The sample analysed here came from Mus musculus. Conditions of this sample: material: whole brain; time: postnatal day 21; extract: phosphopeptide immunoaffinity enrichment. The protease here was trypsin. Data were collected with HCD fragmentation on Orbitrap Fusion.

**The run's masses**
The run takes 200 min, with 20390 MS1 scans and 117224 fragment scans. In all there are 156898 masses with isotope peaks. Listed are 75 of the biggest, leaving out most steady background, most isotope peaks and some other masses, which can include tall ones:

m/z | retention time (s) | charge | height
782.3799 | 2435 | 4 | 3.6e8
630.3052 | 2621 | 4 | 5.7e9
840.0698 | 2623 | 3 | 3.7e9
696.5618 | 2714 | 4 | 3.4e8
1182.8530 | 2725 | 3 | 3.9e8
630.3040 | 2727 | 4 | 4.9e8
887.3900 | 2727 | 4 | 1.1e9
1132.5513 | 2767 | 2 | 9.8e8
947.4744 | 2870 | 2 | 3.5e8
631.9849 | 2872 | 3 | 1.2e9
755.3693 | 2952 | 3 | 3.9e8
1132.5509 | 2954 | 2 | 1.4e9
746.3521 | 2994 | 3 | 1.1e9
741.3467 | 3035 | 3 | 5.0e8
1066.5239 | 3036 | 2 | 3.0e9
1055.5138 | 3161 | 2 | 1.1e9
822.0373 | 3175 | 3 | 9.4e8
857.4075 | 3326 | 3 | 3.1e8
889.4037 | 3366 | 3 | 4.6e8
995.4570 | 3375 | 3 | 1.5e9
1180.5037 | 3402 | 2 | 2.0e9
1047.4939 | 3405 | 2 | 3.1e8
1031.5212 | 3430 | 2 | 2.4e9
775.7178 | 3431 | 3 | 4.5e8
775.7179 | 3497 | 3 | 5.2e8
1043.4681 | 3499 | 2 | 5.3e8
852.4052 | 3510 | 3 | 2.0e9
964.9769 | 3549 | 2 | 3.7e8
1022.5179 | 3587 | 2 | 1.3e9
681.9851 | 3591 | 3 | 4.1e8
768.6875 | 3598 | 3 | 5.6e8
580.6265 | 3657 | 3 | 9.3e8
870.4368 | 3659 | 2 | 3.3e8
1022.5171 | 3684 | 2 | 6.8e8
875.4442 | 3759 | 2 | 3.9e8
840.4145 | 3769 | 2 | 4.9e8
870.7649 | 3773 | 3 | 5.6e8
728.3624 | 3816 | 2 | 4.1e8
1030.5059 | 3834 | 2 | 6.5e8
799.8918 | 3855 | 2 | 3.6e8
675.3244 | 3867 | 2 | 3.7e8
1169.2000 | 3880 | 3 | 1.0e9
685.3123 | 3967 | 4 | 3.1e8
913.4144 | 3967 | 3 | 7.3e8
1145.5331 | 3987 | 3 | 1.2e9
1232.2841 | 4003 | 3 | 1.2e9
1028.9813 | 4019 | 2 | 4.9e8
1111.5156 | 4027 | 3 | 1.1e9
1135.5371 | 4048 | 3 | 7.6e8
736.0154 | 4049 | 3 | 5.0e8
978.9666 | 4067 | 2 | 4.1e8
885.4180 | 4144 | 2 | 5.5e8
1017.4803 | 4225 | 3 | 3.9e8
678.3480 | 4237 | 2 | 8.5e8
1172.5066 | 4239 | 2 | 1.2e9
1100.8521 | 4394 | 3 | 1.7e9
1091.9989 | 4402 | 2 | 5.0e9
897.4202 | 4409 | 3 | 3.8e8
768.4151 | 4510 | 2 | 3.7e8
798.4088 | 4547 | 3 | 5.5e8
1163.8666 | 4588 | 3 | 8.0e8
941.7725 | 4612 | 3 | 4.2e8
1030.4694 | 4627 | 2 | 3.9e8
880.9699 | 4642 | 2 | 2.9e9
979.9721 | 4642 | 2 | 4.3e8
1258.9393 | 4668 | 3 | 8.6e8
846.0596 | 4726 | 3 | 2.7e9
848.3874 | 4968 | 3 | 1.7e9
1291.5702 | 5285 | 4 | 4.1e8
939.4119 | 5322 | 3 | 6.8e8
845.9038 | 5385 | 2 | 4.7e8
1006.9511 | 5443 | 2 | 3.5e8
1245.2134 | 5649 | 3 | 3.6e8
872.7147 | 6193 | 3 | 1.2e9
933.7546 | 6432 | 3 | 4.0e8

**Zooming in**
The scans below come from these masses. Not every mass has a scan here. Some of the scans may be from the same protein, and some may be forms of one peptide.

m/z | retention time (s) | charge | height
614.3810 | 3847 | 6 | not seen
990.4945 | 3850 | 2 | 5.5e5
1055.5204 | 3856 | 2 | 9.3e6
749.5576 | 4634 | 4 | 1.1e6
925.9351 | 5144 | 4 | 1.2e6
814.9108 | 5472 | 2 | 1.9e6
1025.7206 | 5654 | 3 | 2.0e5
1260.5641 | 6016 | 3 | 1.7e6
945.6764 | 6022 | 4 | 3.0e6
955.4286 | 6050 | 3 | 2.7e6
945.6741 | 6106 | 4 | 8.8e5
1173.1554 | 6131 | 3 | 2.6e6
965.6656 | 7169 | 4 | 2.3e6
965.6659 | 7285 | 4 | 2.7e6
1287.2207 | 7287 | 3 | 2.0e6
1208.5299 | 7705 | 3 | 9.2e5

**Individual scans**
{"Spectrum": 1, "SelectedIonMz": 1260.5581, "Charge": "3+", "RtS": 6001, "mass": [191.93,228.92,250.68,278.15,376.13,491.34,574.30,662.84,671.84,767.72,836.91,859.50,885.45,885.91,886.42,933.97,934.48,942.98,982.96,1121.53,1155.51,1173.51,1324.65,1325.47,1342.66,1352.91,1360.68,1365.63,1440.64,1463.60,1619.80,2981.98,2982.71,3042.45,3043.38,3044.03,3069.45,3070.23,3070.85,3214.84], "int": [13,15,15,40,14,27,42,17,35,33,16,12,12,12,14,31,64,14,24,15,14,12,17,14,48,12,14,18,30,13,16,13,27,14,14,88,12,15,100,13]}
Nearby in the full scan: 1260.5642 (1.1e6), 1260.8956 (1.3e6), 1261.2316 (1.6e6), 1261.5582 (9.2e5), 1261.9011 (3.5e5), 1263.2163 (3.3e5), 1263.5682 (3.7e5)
Ions assigned: {"376.13": "internal-PPT[Phospho]", "574.30": "y6", "671.84": "b10-H3PO4 2+", "836.91": "y18-H3PO4 2+", "859.50": "b5-H3PO4", "885.45": "y19-H3PO4 2+", "885.91": "y18 2+", "886.42": "y10-H3PO4", "933.97": "y20-H3PO4 2+", "934.48": "y20-H3PO4 2+ iso1", "982.96": "y20 2+", "1121.53": "y23-H3PO4 2+", "1155.51": "y13-H3PO4", "1342.66": "b10-H3PO4", "1365.63": "y15-H3PO4", "1440.64": "b10", "1463.60": "y15"}
Candidate: [TMTpro]-RTS[Phospho]LDSGHSDPPT[Phospho]PPPPLPLPGDEGGS[Phospho]PASGSR (tentative); or [TMTpro]-RT[Phospho]SLDSGHSDPPT[Phospho]PPPPLPLPGDEGGS[Phospho]PASGSR (doubtful); or [TMTpro]-RTSLDS[Phospho]GHSDPPT[Phospho]PPPPLPLPGDEGGS[Phospho]PASGSR (doubtful); or [TMTpro]-RTSLDSGHS[Phospho]DPPT[Phospho]PPPPLPLPGDEGGS[Phospho]PASGSR (doubtful)

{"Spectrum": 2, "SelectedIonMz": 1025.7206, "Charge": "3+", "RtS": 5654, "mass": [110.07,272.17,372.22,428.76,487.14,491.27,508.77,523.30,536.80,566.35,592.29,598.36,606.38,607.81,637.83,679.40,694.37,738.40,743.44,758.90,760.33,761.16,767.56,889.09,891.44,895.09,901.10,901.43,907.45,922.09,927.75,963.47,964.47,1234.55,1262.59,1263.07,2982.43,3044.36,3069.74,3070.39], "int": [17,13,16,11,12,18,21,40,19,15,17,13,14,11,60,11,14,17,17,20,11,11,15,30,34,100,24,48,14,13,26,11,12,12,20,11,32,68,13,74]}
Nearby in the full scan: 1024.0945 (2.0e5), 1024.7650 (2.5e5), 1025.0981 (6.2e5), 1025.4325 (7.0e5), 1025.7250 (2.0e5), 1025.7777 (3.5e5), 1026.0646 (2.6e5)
Ions assigned: {"110.07": "imm. H", "272.17": "y2", "508.77": "y9 2+", "523.30": "y5", "592.29": "b3", "607.81": "y11-H3PO4 2+", "679.40": "y6", "891.44": "b6"}
Candidate: [TMTpro]-DGDALDLEES[Phospho]S[Phospho]S[Phospho]S[Phospho]EHAERPPGPR (leaning)

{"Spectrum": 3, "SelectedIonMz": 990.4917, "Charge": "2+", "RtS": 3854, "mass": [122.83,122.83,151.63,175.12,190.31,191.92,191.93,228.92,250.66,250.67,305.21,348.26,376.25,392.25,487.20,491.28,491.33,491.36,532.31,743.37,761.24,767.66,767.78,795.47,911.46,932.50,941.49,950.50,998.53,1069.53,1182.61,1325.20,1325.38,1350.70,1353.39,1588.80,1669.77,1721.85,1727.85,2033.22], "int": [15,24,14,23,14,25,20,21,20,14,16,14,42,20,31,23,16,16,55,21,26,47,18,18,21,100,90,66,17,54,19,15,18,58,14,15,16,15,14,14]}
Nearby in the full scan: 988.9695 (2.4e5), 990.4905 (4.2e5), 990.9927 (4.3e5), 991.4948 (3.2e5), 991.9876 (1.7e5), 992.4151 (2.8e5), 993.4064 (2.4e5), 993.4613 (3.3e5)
Ions assigned: {"175.12": "y1", "305.21": "intact tag", "348.26": "a1", "376.25": "b1", "532.31": "b3-H3PO4", "743.37": "y7", "911.46": "b6", "1069.53": "y10", "1182.61": "y11", "1350.70": "y13"}
Candidate: [TMTpro]-ASS[Phospho]PALPTQPAEEAAR (fairly confident)

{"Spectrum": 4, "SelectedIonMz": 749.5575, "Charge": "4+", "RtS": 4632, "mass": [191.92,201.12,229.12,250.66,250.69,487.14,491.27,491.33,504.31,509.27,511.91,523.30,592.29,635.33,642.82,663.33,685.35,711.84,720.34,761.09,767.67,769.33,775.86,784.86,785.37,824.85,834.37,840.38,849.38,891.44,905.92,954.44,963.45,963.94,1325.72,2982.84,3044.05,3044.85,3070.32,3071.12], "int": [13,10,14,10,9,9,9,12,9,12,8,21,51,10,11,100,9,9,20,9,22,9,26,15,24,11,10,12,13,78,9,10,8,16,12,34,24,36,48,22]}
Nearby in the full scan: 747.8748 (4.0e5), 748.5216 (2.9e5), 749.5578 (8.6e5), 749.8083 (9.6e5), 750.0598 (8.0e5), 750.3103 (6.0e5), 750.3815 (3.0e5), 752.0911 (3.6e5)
Ions assigned: {"523.30": "y5", "592.29": "b3", "635.33": "a4", "663.33": "b4", "891.44": "b6"}
Candidate: [TMTpro]-DGDALDLEES[Phospho]S[Phospho]SS[Phospho]EHAERPPGPR (doubtful); or [TMTpro]-DGDALDLEES[Phospho]SS[Phospho]S[Phospho]EHAERPPGPR (doubtful); or [TMTpro]-DGDALDLEES[Phospho]S[Phospho]S[Phospho]SEHAERPPGPR (doubtful); or [TMTpro]-DGDALDLEESS[Phospho]S[Phospho]S[Phospho]EHAERPPGPR (doubtful)

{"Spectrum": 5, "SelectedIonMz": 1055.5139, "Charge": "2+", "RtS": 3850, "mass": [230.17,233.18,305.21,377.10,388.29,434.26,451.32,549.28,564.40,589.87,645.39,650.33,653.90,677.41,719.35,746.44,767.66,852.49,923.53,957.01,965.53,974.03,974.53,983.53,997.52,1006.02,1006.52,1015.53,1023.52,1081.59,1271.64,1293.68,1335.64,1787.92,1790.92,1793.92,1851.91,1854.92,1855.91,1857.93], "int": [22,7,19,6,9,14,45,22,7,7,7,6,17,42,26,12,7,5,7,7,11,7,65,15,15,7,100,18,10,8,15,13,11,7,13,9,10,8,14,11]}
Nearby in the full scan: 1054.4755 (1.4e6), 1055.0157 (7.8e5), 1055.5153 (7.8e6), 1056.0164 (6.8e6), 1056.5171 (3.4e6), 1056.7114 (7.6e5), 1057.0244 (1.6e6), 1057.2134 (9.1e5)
Ions assigned: {"305.21": "intact tag", "434.26": "b1", "451.32": "y1", "564.40": "y2", "650.33": "b3", "719.35": "b4-H3PO4", "852.49": "y4", "923.53": "y5", "1006.52": "prec-H3PO4 2+", "1081.59": "y7", "1293.68": "y9"}
Candidate: [TMTpro]-ESES[Phospho]PDSAAC[Carbamidomethyl]QIK[TMTpro] (confident)

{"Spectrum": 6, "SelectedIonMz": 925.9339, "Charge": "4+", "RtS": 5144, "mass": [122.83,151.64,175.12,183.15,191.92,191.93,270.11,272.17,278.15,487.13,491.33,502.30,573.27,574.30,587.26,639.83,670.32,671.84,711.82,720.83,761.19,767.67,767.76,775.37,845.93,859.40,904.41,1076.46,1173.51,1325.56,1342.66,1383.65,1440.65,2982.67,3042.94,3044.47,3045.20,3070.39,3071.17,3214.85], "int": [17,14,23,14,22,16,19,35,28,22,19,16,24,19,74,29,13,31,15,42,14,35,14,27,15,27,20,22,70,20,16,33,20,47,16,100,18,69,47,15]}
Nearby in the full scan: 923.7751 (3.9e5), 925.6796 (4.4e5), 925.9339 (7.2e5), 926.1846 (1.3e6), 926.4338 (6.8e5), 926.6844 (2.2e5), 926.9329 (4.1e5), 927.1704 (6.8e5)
Ions assigned: {"175.12": "y1", "270.11": "internal-PGD", "502.30": "internal-PPPPL", "574.30": "y6", "587.26": "y13 2+", "671.84": "b10-H3PO4 2+", "711.82": "b10-H2O 2+", "720.83": "b10 2+", "775.37": "y9", "845.93": "y18 2+", "859.40": "b13-H3PO4 2+", "904.41": "y10", "1076.46": "y12", "1173.51": "y13", "1342.66": "b10-H3PO4", "1383.65": "y15", "1440.65": "b10"}
Candidate: [TMTpro]-RTSLDS[Phospho]GHSDPPT[Phospho]PPPPLPLPGDEGGSPASGSR as its M+1 isotope (tentative); or [TMTpro]-RTS[Phospho]LDSGHSDPPT[Phospho]PPPPLPLPGDEGGSPASGSR as its M+1 isotope (doubtful); or [TMTpro]-RT[Phospho]SLDSGHSDPPT[Phospho]PPPPLPLPGDEGGSPASGSR as its M+1 isotope (doubtful); or [TMTpro]-RTSLDSGHS[Phospho]DPPT[Phospho]PPPPLPLPGDEGGSPASGSR as its M+1 isotope (doubtful)

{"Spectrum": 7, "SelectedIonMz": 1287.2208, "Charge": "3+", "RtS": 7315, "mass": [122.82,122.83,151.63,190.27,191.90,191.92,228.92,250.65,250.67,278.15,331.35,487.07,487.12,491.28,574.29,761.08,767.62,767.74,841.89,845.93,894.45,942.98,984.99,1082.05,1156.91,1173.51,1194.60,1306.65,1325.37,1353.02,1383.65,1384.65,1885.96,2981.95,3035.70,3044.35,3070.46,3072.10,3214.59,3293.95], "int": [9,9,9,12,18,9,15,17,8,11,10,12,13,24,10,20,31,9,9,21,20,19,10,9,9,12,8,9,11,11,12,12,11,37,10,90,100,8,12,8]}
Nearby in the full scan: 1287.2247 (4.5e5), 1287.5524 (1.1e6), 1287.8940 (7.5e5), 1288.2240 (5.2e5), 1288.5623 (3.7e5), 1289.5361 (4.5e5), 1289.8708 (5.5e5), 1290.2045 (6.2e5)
Ions assigned: {"574.29": "y6", "845.93": "y18 2+", "894.45": "y19 2+", "942.98": "y20 2+", "1173.51": "y13", "1383.65": "y15", "1384.65": "y15 iso1", "3044.35": "b25-H3PO4"}
Candidate: [TMTpro]-RTS[Phospho]LDS[Phospho]GHS[Phospho]DPPT[Phospho]PPPPLPLPGDEGGSPASGSR (doubtful); or [TMTpro]-RT[Phospho]SLDS[Phospho]GHS[Phospho]DPPT[Phospho]PPPPLPLPGDEGGSPASGSR (doubtful); or [TMTpro]-RT[Phospho]S[Phospho]LDSGHS[Phospho]DPPT[Phospho]PPPPLPLPGDEGGSPASGSR (doubtful); or [TMTpro]-RT[Phospho]S[Phospho]LDS[Phospho]GHS[Phospho]DPPTPPPPLPLPGDEGGSPASGSR (doubtful)

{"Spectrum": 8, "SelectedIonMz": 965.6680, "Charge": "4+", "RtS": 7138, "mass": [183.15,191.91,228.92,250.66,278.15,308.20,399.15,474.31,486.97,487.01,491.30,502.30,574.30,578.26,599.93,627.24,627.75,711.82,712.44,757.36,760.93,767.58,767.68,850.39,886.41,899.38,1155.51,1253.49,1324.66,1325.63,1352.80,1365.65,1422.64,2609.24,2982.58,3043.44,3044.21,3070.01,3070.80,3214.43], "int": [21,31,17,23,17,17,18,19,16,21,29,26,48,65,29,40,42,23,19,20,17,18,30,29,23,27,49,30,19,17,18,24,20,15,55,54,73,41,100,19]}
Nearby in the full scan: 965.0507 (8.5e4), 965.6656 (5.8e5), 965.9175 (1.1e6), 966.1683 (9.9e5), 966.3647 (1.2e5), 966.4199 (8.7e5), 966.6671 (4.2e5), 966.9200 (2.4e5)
Ions assigned: {"308.20": "internal-PPL", "399.15": "internal-PGDE", "502.30": "internal-PPPPL", "574.30": "y6", "578.26": "y13-H3PO4 2+", "627.24": "y13 2+", "627.75": "y13 2+ iso1", "711.82": "b10-H3PO4 2+", "757.36": "y9-H3PO4", "886.41": "y10-H3PO4", "899.38": "b13-H3PO4 2+", "1155.51": "y13-H3PO4", "1253.49": "y13", "1365.65": "y15-H3PO4", "1422.64": "b10-H3PO4"}
Candidate: [TMTpro]-RTSLDS[Phospho]GHS[Phospho]DPPT[Phospho]PPPPLPLPGDEGGS[Phospho]PASGSR (doubtful); or [TMTpro]-RTS[Phospho]LDS[Phospho]GHSDPPT[Phospho]PPPPLPLPGDEGGS[Phospho]PASGSR (doubtful); or [TMTpro]-RTS[Phospho]LDSGHS[Phospho]DPPT[Phospho]PPPPLPLPGDEGGS[Phospho]PASGSR (doubtful); or [TMTpro]-RT[Phospho]SLDS[Phospho]GHSDPPT[Phospho]PPPPLPLPGDEGGS[Phospho]PASGSR (doubtful)

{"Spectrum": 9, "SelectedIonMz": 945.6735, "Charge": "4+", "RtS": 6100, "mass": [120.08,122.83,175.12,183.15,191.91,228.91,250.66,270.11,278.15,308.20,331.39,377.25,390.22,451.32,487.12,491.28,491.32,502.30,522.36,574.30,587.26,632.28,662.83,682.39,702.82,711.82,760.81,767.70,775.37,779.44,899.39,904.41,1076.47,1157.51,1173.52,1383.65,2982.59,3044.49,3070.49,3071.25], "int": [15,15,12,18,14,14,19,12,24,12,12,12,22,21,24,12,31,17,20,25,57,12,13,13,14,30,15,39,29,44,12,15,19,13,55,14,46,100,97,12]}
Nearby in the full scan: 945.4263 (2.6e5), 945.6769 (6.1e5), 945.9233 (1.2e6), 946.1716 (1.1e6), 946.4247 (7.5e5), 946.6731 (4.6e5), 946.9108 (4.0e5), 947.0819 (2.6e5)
Ions assigned: {"175.12": "y1", "270.11": "internal-PGD", "308.20": "internal-PPL", "502.30": "internal-PPPPL", "574.30": "y6", "587.26": "y13 2+", "711.82": "b10-H3PO4 2+", "760.81": "b10 2+", "775.37": "y9", "899.39": "b13-H3PO4 2+", "904.41": "y10", "1076.47": "y12", "1173.52": "y13", "1383.65": "y15"}
Candidate: [TMTpro]-RTSLDS[Phospho]GHS[Phospho]DPPT[Phospho]PPPPLPLPGDEGGSPASGSR (doubtful); or [TMTpro]-RTS[Phospho]LDS[Phospho]GHSDPPT[Phospho]PPPPLPLPGDEGGSPASGSR (doubtful); or [TMTpro]-RTS[Phospho]LDSGHS[Phospho]DPPT[Phospho]PPPPLPLPGDEGGSPASGSR (doubtful); or [TMTpro]-RT[Phospho]SLDS[Phospho]GHSDPPT[Phospho]PPPPLPLPGDEGGSPASGSR (doubtful)

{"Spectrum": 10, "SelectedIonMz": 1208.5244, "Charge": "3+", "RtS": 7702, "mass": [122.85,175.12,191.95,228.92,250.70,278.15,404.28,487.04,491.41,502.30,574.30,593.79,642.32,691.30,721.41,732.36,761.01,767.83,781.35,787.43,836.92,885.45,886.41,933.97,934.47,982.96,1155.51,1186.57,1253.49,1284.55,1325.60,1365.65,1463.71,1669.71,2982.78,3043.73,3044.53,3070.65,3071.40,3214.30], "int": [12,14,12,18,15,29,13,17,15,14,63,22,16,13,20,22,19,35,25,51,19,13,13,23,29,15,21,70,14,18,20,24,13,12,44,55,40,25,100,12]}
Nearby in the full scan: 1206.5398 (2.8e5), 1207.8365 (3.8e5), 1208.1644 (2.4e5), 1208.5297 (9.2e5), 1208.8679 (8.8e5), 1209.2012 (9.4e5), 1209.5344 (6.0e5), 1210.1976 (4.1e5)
Ions assigned: {"175.12": "y1", "502.30": "internal-PPPPL", "574.30": "y6", "593.79": "b9-H3PO4 2+", "642.32": "b10-H3PO4 2+", "691.30": "b10 2+", "721.41": "b4", "781.35": "b12-H3PO4 2+", "836.92": "y18-H3PO4 2+", "885.45": "y19-H3PO4 2+", "886.41": "y10-H3PO4", "933.97": "y20-H3PO4 2+", "934.47": "y20-H3PO4 2+ iso1", "982.96": "y20 2+", "1155.51": "y13-H3PO4", "1186.57": "b9-H3PO4", "1253.49": "y13", "1284.55": "b9", "1365.65": "y15-H3PO4"}
Candidate: [TMTpro]-TSLDS[Phospho]GHSDPPT[Phospho]PPPPLPLPGDEGGS[Phospho]PASGSR (tentative); or [TMTpro]-TSLDSGHS[Phospho]DPPT[Phospho]PPPPLPLPGDEGGS[Phospho]PASGSR (doubtful)

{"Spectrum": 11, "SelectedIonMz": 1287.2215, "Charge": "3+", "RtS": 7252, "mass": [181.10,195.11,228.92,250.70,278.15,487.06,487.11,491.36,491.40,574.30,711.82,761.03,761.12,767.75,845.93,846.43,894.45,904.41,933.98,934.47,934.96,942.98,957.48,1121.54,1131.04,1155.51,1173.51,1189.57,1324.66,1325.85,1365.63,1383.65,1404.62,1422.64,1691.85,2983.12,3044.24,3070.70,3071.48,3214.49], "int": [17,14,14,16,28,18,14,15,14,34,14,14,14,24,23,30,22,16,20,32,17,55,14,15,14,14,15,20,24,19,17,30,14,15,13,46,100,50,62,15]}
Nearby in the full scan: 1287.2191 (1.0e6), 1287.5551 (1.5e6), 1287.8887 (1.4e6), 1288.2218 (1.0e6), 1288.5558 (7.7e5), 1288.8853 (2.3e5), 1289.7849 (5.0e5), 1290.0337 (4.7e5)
Ions assigned: {"574.30": "y6", "845.93": "y18 2+", "846.43": "y18 2+ iso1", "894.45": "y19 2+", "904.41": "y10", "933.98": "y20-H2O 2+", "934.47": "y20-H2O 2+ iso1", "942.98": "y20 2+", "957.48": "b5", "1121.54": "y23-H2O 2+", "1155.51": "y13-H2O", "1173.51": "y13", "1383.65": "y15"}
Candidate: [TMTpro]-RTS[Phospho]LDS[Phospho]GHS[Phospho]DPPT[Phospho]PPPPLPLPGDEGGSPASGSR (doubtful); or [TMTpro]-RT[Phospho]SLDS[Phospho]GHS[Phospho]DPPT[Phospho]PPPPLPLPGDEGGSPASGSR (doubtful); or [TMTpro]-RTS[Phospho]LDSGHS[Phospho]DPPT[Phospho]PPPPLPLPGDEGGS[Phospho]PASGSR (doubtful); or [TMTpro]-RT[Phospho]SLDSGHS[Phospho]DPPT[Phospho]PPPPLPLPGDEGGS[Phospho]PASGSR (doubtful)

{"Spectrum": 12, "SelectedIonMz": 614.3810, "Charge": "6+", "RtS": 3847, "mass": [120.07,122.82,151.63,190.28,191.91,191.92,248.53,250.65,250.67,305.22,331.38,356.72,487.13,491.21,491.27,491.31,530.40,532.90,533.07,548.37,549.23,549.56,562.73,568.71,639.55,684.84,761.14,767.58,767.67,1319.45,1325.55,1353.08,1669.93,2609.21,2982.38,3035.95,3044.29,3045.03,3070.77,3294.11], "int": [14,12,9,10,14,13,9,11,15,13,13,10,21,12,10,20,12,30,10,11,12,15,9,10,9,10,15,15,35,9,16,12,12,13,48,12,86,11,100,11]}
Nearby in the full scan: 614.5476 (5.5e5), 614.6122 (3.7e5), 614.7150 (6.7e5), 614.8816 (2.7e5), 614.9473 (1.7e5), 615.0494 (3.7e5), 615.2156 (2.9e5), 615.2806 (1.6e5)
Ions assigned: -
Candidate: unidentified

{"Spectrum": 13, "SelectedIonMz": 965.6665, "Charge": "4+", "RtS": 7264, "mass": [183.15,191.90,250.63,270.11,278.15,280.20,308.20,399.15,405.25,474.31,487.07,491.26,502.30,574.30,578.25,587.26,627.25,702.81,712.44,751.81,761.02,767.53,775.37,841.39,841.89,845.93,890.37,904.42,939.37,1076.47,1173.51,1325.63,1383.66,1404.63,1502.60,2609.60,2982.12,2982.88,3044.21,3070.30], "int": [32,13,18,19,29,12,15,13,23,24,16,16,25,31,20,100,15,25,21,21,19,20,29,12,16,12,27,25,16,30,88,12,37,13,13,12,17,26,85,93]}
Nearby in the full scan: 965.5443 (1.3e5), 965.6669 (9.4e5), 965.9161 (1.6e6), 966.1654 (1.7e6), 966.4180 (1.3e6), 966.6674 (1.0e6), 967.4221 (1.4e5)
Ions assigned: {"270.11": "internal-PGD", "308.20": "internal-PPL", "399.15": "internal-PGDE", "405.25": "internal-PPPL", "502.30": "internal-PPPPL", "574.30": "y6", "578.25": "y13-H2O 2+", "587.26": "y13 2+", "751.81": "b10-H3PO4 2+", "775.37": "y9", "845.93": "y18 2+", "904.42": "y10", "939.37": "b13-H3PO4 2+", "1076.47": "y12", "1173.51": "y13", "1383.66": "y15", "1502.60": "b10-H3PO4"}
Candidate: [TMTpro]-RTS[Phospho]LDS[Phospho]GHS[Phospho]DPPT[Phospho]PPPPLPLPGDEGGSPASGSR (doubtful); or [TMTpro]-RT[Phospho]SLDS[Phospho]GHS[Phospho]DPPT[Phospho]PPPPLPLPGDEGGSPASGSR (doubtful); or [TMTpro]-RT[Phospho]S[Phospho]LDSGHS[Phospho]DPPT[Phospho]PPPPLPLPGDEGGSPASGSR (doubtful); or [TMTpro]-RT[Phospho]S[Phospho]LDS[Phospho]GHSDPPT[Phospho]PPPPLPLPGDEGGSPASGSR (doubtful)

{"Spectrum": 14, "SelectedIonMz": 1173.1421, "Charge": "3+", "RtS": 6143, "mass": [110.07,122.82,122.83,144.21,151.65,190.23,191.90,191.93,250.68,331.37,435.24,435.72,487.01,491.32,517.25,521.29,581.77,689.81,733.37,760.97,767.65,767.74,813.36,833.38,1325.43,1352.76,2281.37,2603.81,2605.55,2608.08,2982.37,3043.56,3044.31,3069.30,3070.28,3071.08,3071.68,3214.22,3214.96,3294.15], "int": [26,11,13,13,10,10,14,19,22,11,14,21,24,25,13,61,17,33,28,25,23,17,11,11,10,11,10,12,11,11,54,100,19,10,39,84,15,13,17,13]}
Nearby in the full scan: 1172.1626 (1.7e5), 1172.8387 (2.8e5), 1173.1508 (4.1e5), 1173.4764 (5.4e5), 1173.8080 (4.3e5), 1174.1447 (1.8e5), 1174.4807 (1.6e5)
Ions assigned: {"110.07": "imm. H", "435.72": "b5 2+", "517.25": "b6 2+", "521.29": "b2", "581.77": "b7 2+", "689.81": "b9 2+", "733.37": "b4", "833.38": "y6"}
Candidate: [TMTpro]-TDPDHYETDY[Phospho]TTGGESC[Carbamidomethyl]EELEEDWVR (tentative); or [TMTpro]-TDPDHYETDYTTGGES[Phospho]C[Carbamidomethyl]EELEEDWVR (doubtful); or [TMTpro]-TDPDHYETDYTT[Phospho]GGESC[Carbamidomethyl]EELEEDWVR (doubtful); or [TMTpro]-TDPDHYETDYT[Phospho]TGGESC[Carbamidomethyl]EELEEDWVR (doubtful)

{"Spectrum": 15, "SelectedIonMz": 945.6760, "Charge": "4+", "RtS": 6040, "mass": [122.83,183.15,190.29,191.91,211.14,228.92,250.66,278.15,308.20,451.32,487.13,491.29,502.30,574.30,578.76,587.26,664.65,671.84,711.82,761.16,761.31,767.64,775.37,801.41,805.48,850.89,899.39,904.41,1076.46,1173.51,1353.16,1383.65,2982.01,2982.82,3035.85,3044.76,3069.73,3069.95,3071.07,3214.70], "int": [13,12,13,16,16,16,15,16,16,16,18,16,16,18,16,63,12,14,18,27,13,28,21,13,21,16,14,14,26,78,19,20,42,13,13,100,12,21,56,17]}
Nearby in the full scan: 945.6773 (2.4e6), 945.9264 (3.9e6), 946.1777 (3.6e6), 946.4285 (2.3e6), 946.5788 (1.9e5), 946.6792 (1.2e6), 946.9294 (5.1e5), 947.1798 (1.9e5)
Ions assigned: {"308.20": "internal-PPL", "502.30": "internal-PPPPL", "574.30": "y6", "587.26": "y13 2+", "711.82": "b10-H3PO4 2+", "775.37": "y9", "899.39": "b13-H3PO4 2+", "904.41": "y10", "1076.46": "y12", "1173.51": "y13", "1383.65": "y15"}
Candidate: [TMTpro]-RTSLDS[Phospho]GHS[Phospho]DPPT[Phospho]PPPPLPLPGDEGGSPASGSR (doubtful); or [TMTpro]-RTS[Phospho]LDSGHS[Phospho]DPPT[Phospho]PPPPLPLPGDEGGSPASGSR (doubtful); or [TMTpro]-RTS[Phospho]LDS[Phospho]GHSDPPT[Phospho]PPPPLPLPGDEGGSPASGSR (doubtful); or [TMTpro]-RT[Phospho]SLDSGHS[Phospho]DPPT[Phospho]PPPPLPLPGDEGGSPASGSR (doubtful)

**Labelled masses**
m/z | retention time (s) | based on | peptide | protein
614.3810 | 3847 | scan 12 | unassigned | -
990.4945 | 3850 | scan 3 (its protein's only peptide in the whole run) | [TMTpro]-ASS[Phospho]PALPTQPAEEAAR | Creb1 (rests on one peptide)
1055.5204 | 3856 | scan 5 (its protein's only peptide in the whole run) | [TMTpro]-ESES[Phospho]PDSAAC[Carbamidomethyl]QIK[TMTpro] | Patj (rests on one peptide)
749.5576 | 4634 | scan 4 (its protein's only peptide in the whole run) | [TMTpro]-DGDALDLEES[Phospho]S[Phospho]SS[Phospho]EHAERPPGPR (only a guess) | Adra2a, if the peptide is right (rests on one peptide)
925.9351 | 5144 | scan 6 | [TMTpro]-RTSLDS[Phospho]GHSDPPT[Phospho]PPPPLPLPGDEGGSPASGSR as its M+1 isotope (site uncertain) | Jph4
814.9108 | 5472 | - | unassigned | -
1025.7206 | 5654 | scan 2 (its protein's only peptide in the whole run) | [TMTpro]-DGDALDLEES[Phospho]S[Phospho]S[Phospho]S[Phospho]EHAERPPGPR (uncertain) | Adra2a, if the peptide is right (rests on one peptide)
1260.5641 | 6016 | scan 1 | [TMTpro]-RTS[Phospho]LDSGHSDPPT[Phospho]PPPPLPLPGDEGGS[Phospho]PASGSR (only a guess) | Jph4, if the peptide is right
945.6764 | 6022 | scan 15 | [TMTpro]-RTSLDS[Phospho]GHS[Phospho]DPPT[Phospho]PPPPLPLPGDEGGSPASGSR (only a guess) | Jph4, if the peptide is right
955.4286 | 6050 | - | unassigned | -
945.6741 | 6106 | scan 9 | [TMTpro]-RTSLDS[Phospho]GHS[Phospho]DPPT[Phospho]PPPPLPLPGDEGGSPASGSR (only a guess) | Jph4, if the peptide is right
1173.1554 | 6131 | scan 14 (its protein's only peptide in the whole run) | [TMTpro]-TDPDHYETDY[Phospho]TTGGESC[Carbamidomethyl]EELEEDWVR (site uncertain) | Ocln (rests on one peptide)
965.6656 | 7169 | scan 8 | [TMTpro]-RTSLDS[Phospho]GHS[Phospho]DPPT[Phospho]PPPPLPLPGDEGGS[Phospho]PASGSR (only a guess) | Jph4, if the peptide is right
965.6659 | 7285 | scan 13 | [TMTpro]-RTS[Phospho]LDS[Phospho]GHS[Phospho]DPPT[Phospho]PPPPLPLPGDEGGSPASGSR (site uncertain) | Jph4
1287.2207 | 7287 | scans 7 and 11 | [TMTpro]-RTS[Phospho]LDS[Phospho]GHS[Phospho]DPPT[Phospho]PPPPLPLPGDEGGSPASGSR (only a guess) | Jph4, if the peptide is right
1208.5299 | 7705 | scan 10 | [TMTpro]-TSLDS[Phospho]GHSDPPT[Phospho]PPPPLPLPGDEGGS[Phospho]PASGSR (site uncertain) | Jph4

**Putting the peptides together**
- Scans 6, 10 and 13: 2 peptides of Junctophilin-4 (Jph4, Q80WT0). These scans cover residues 160-192 of its 628 residues. Scans 1, 7, 8, 9, 11 and 15 may belong here too.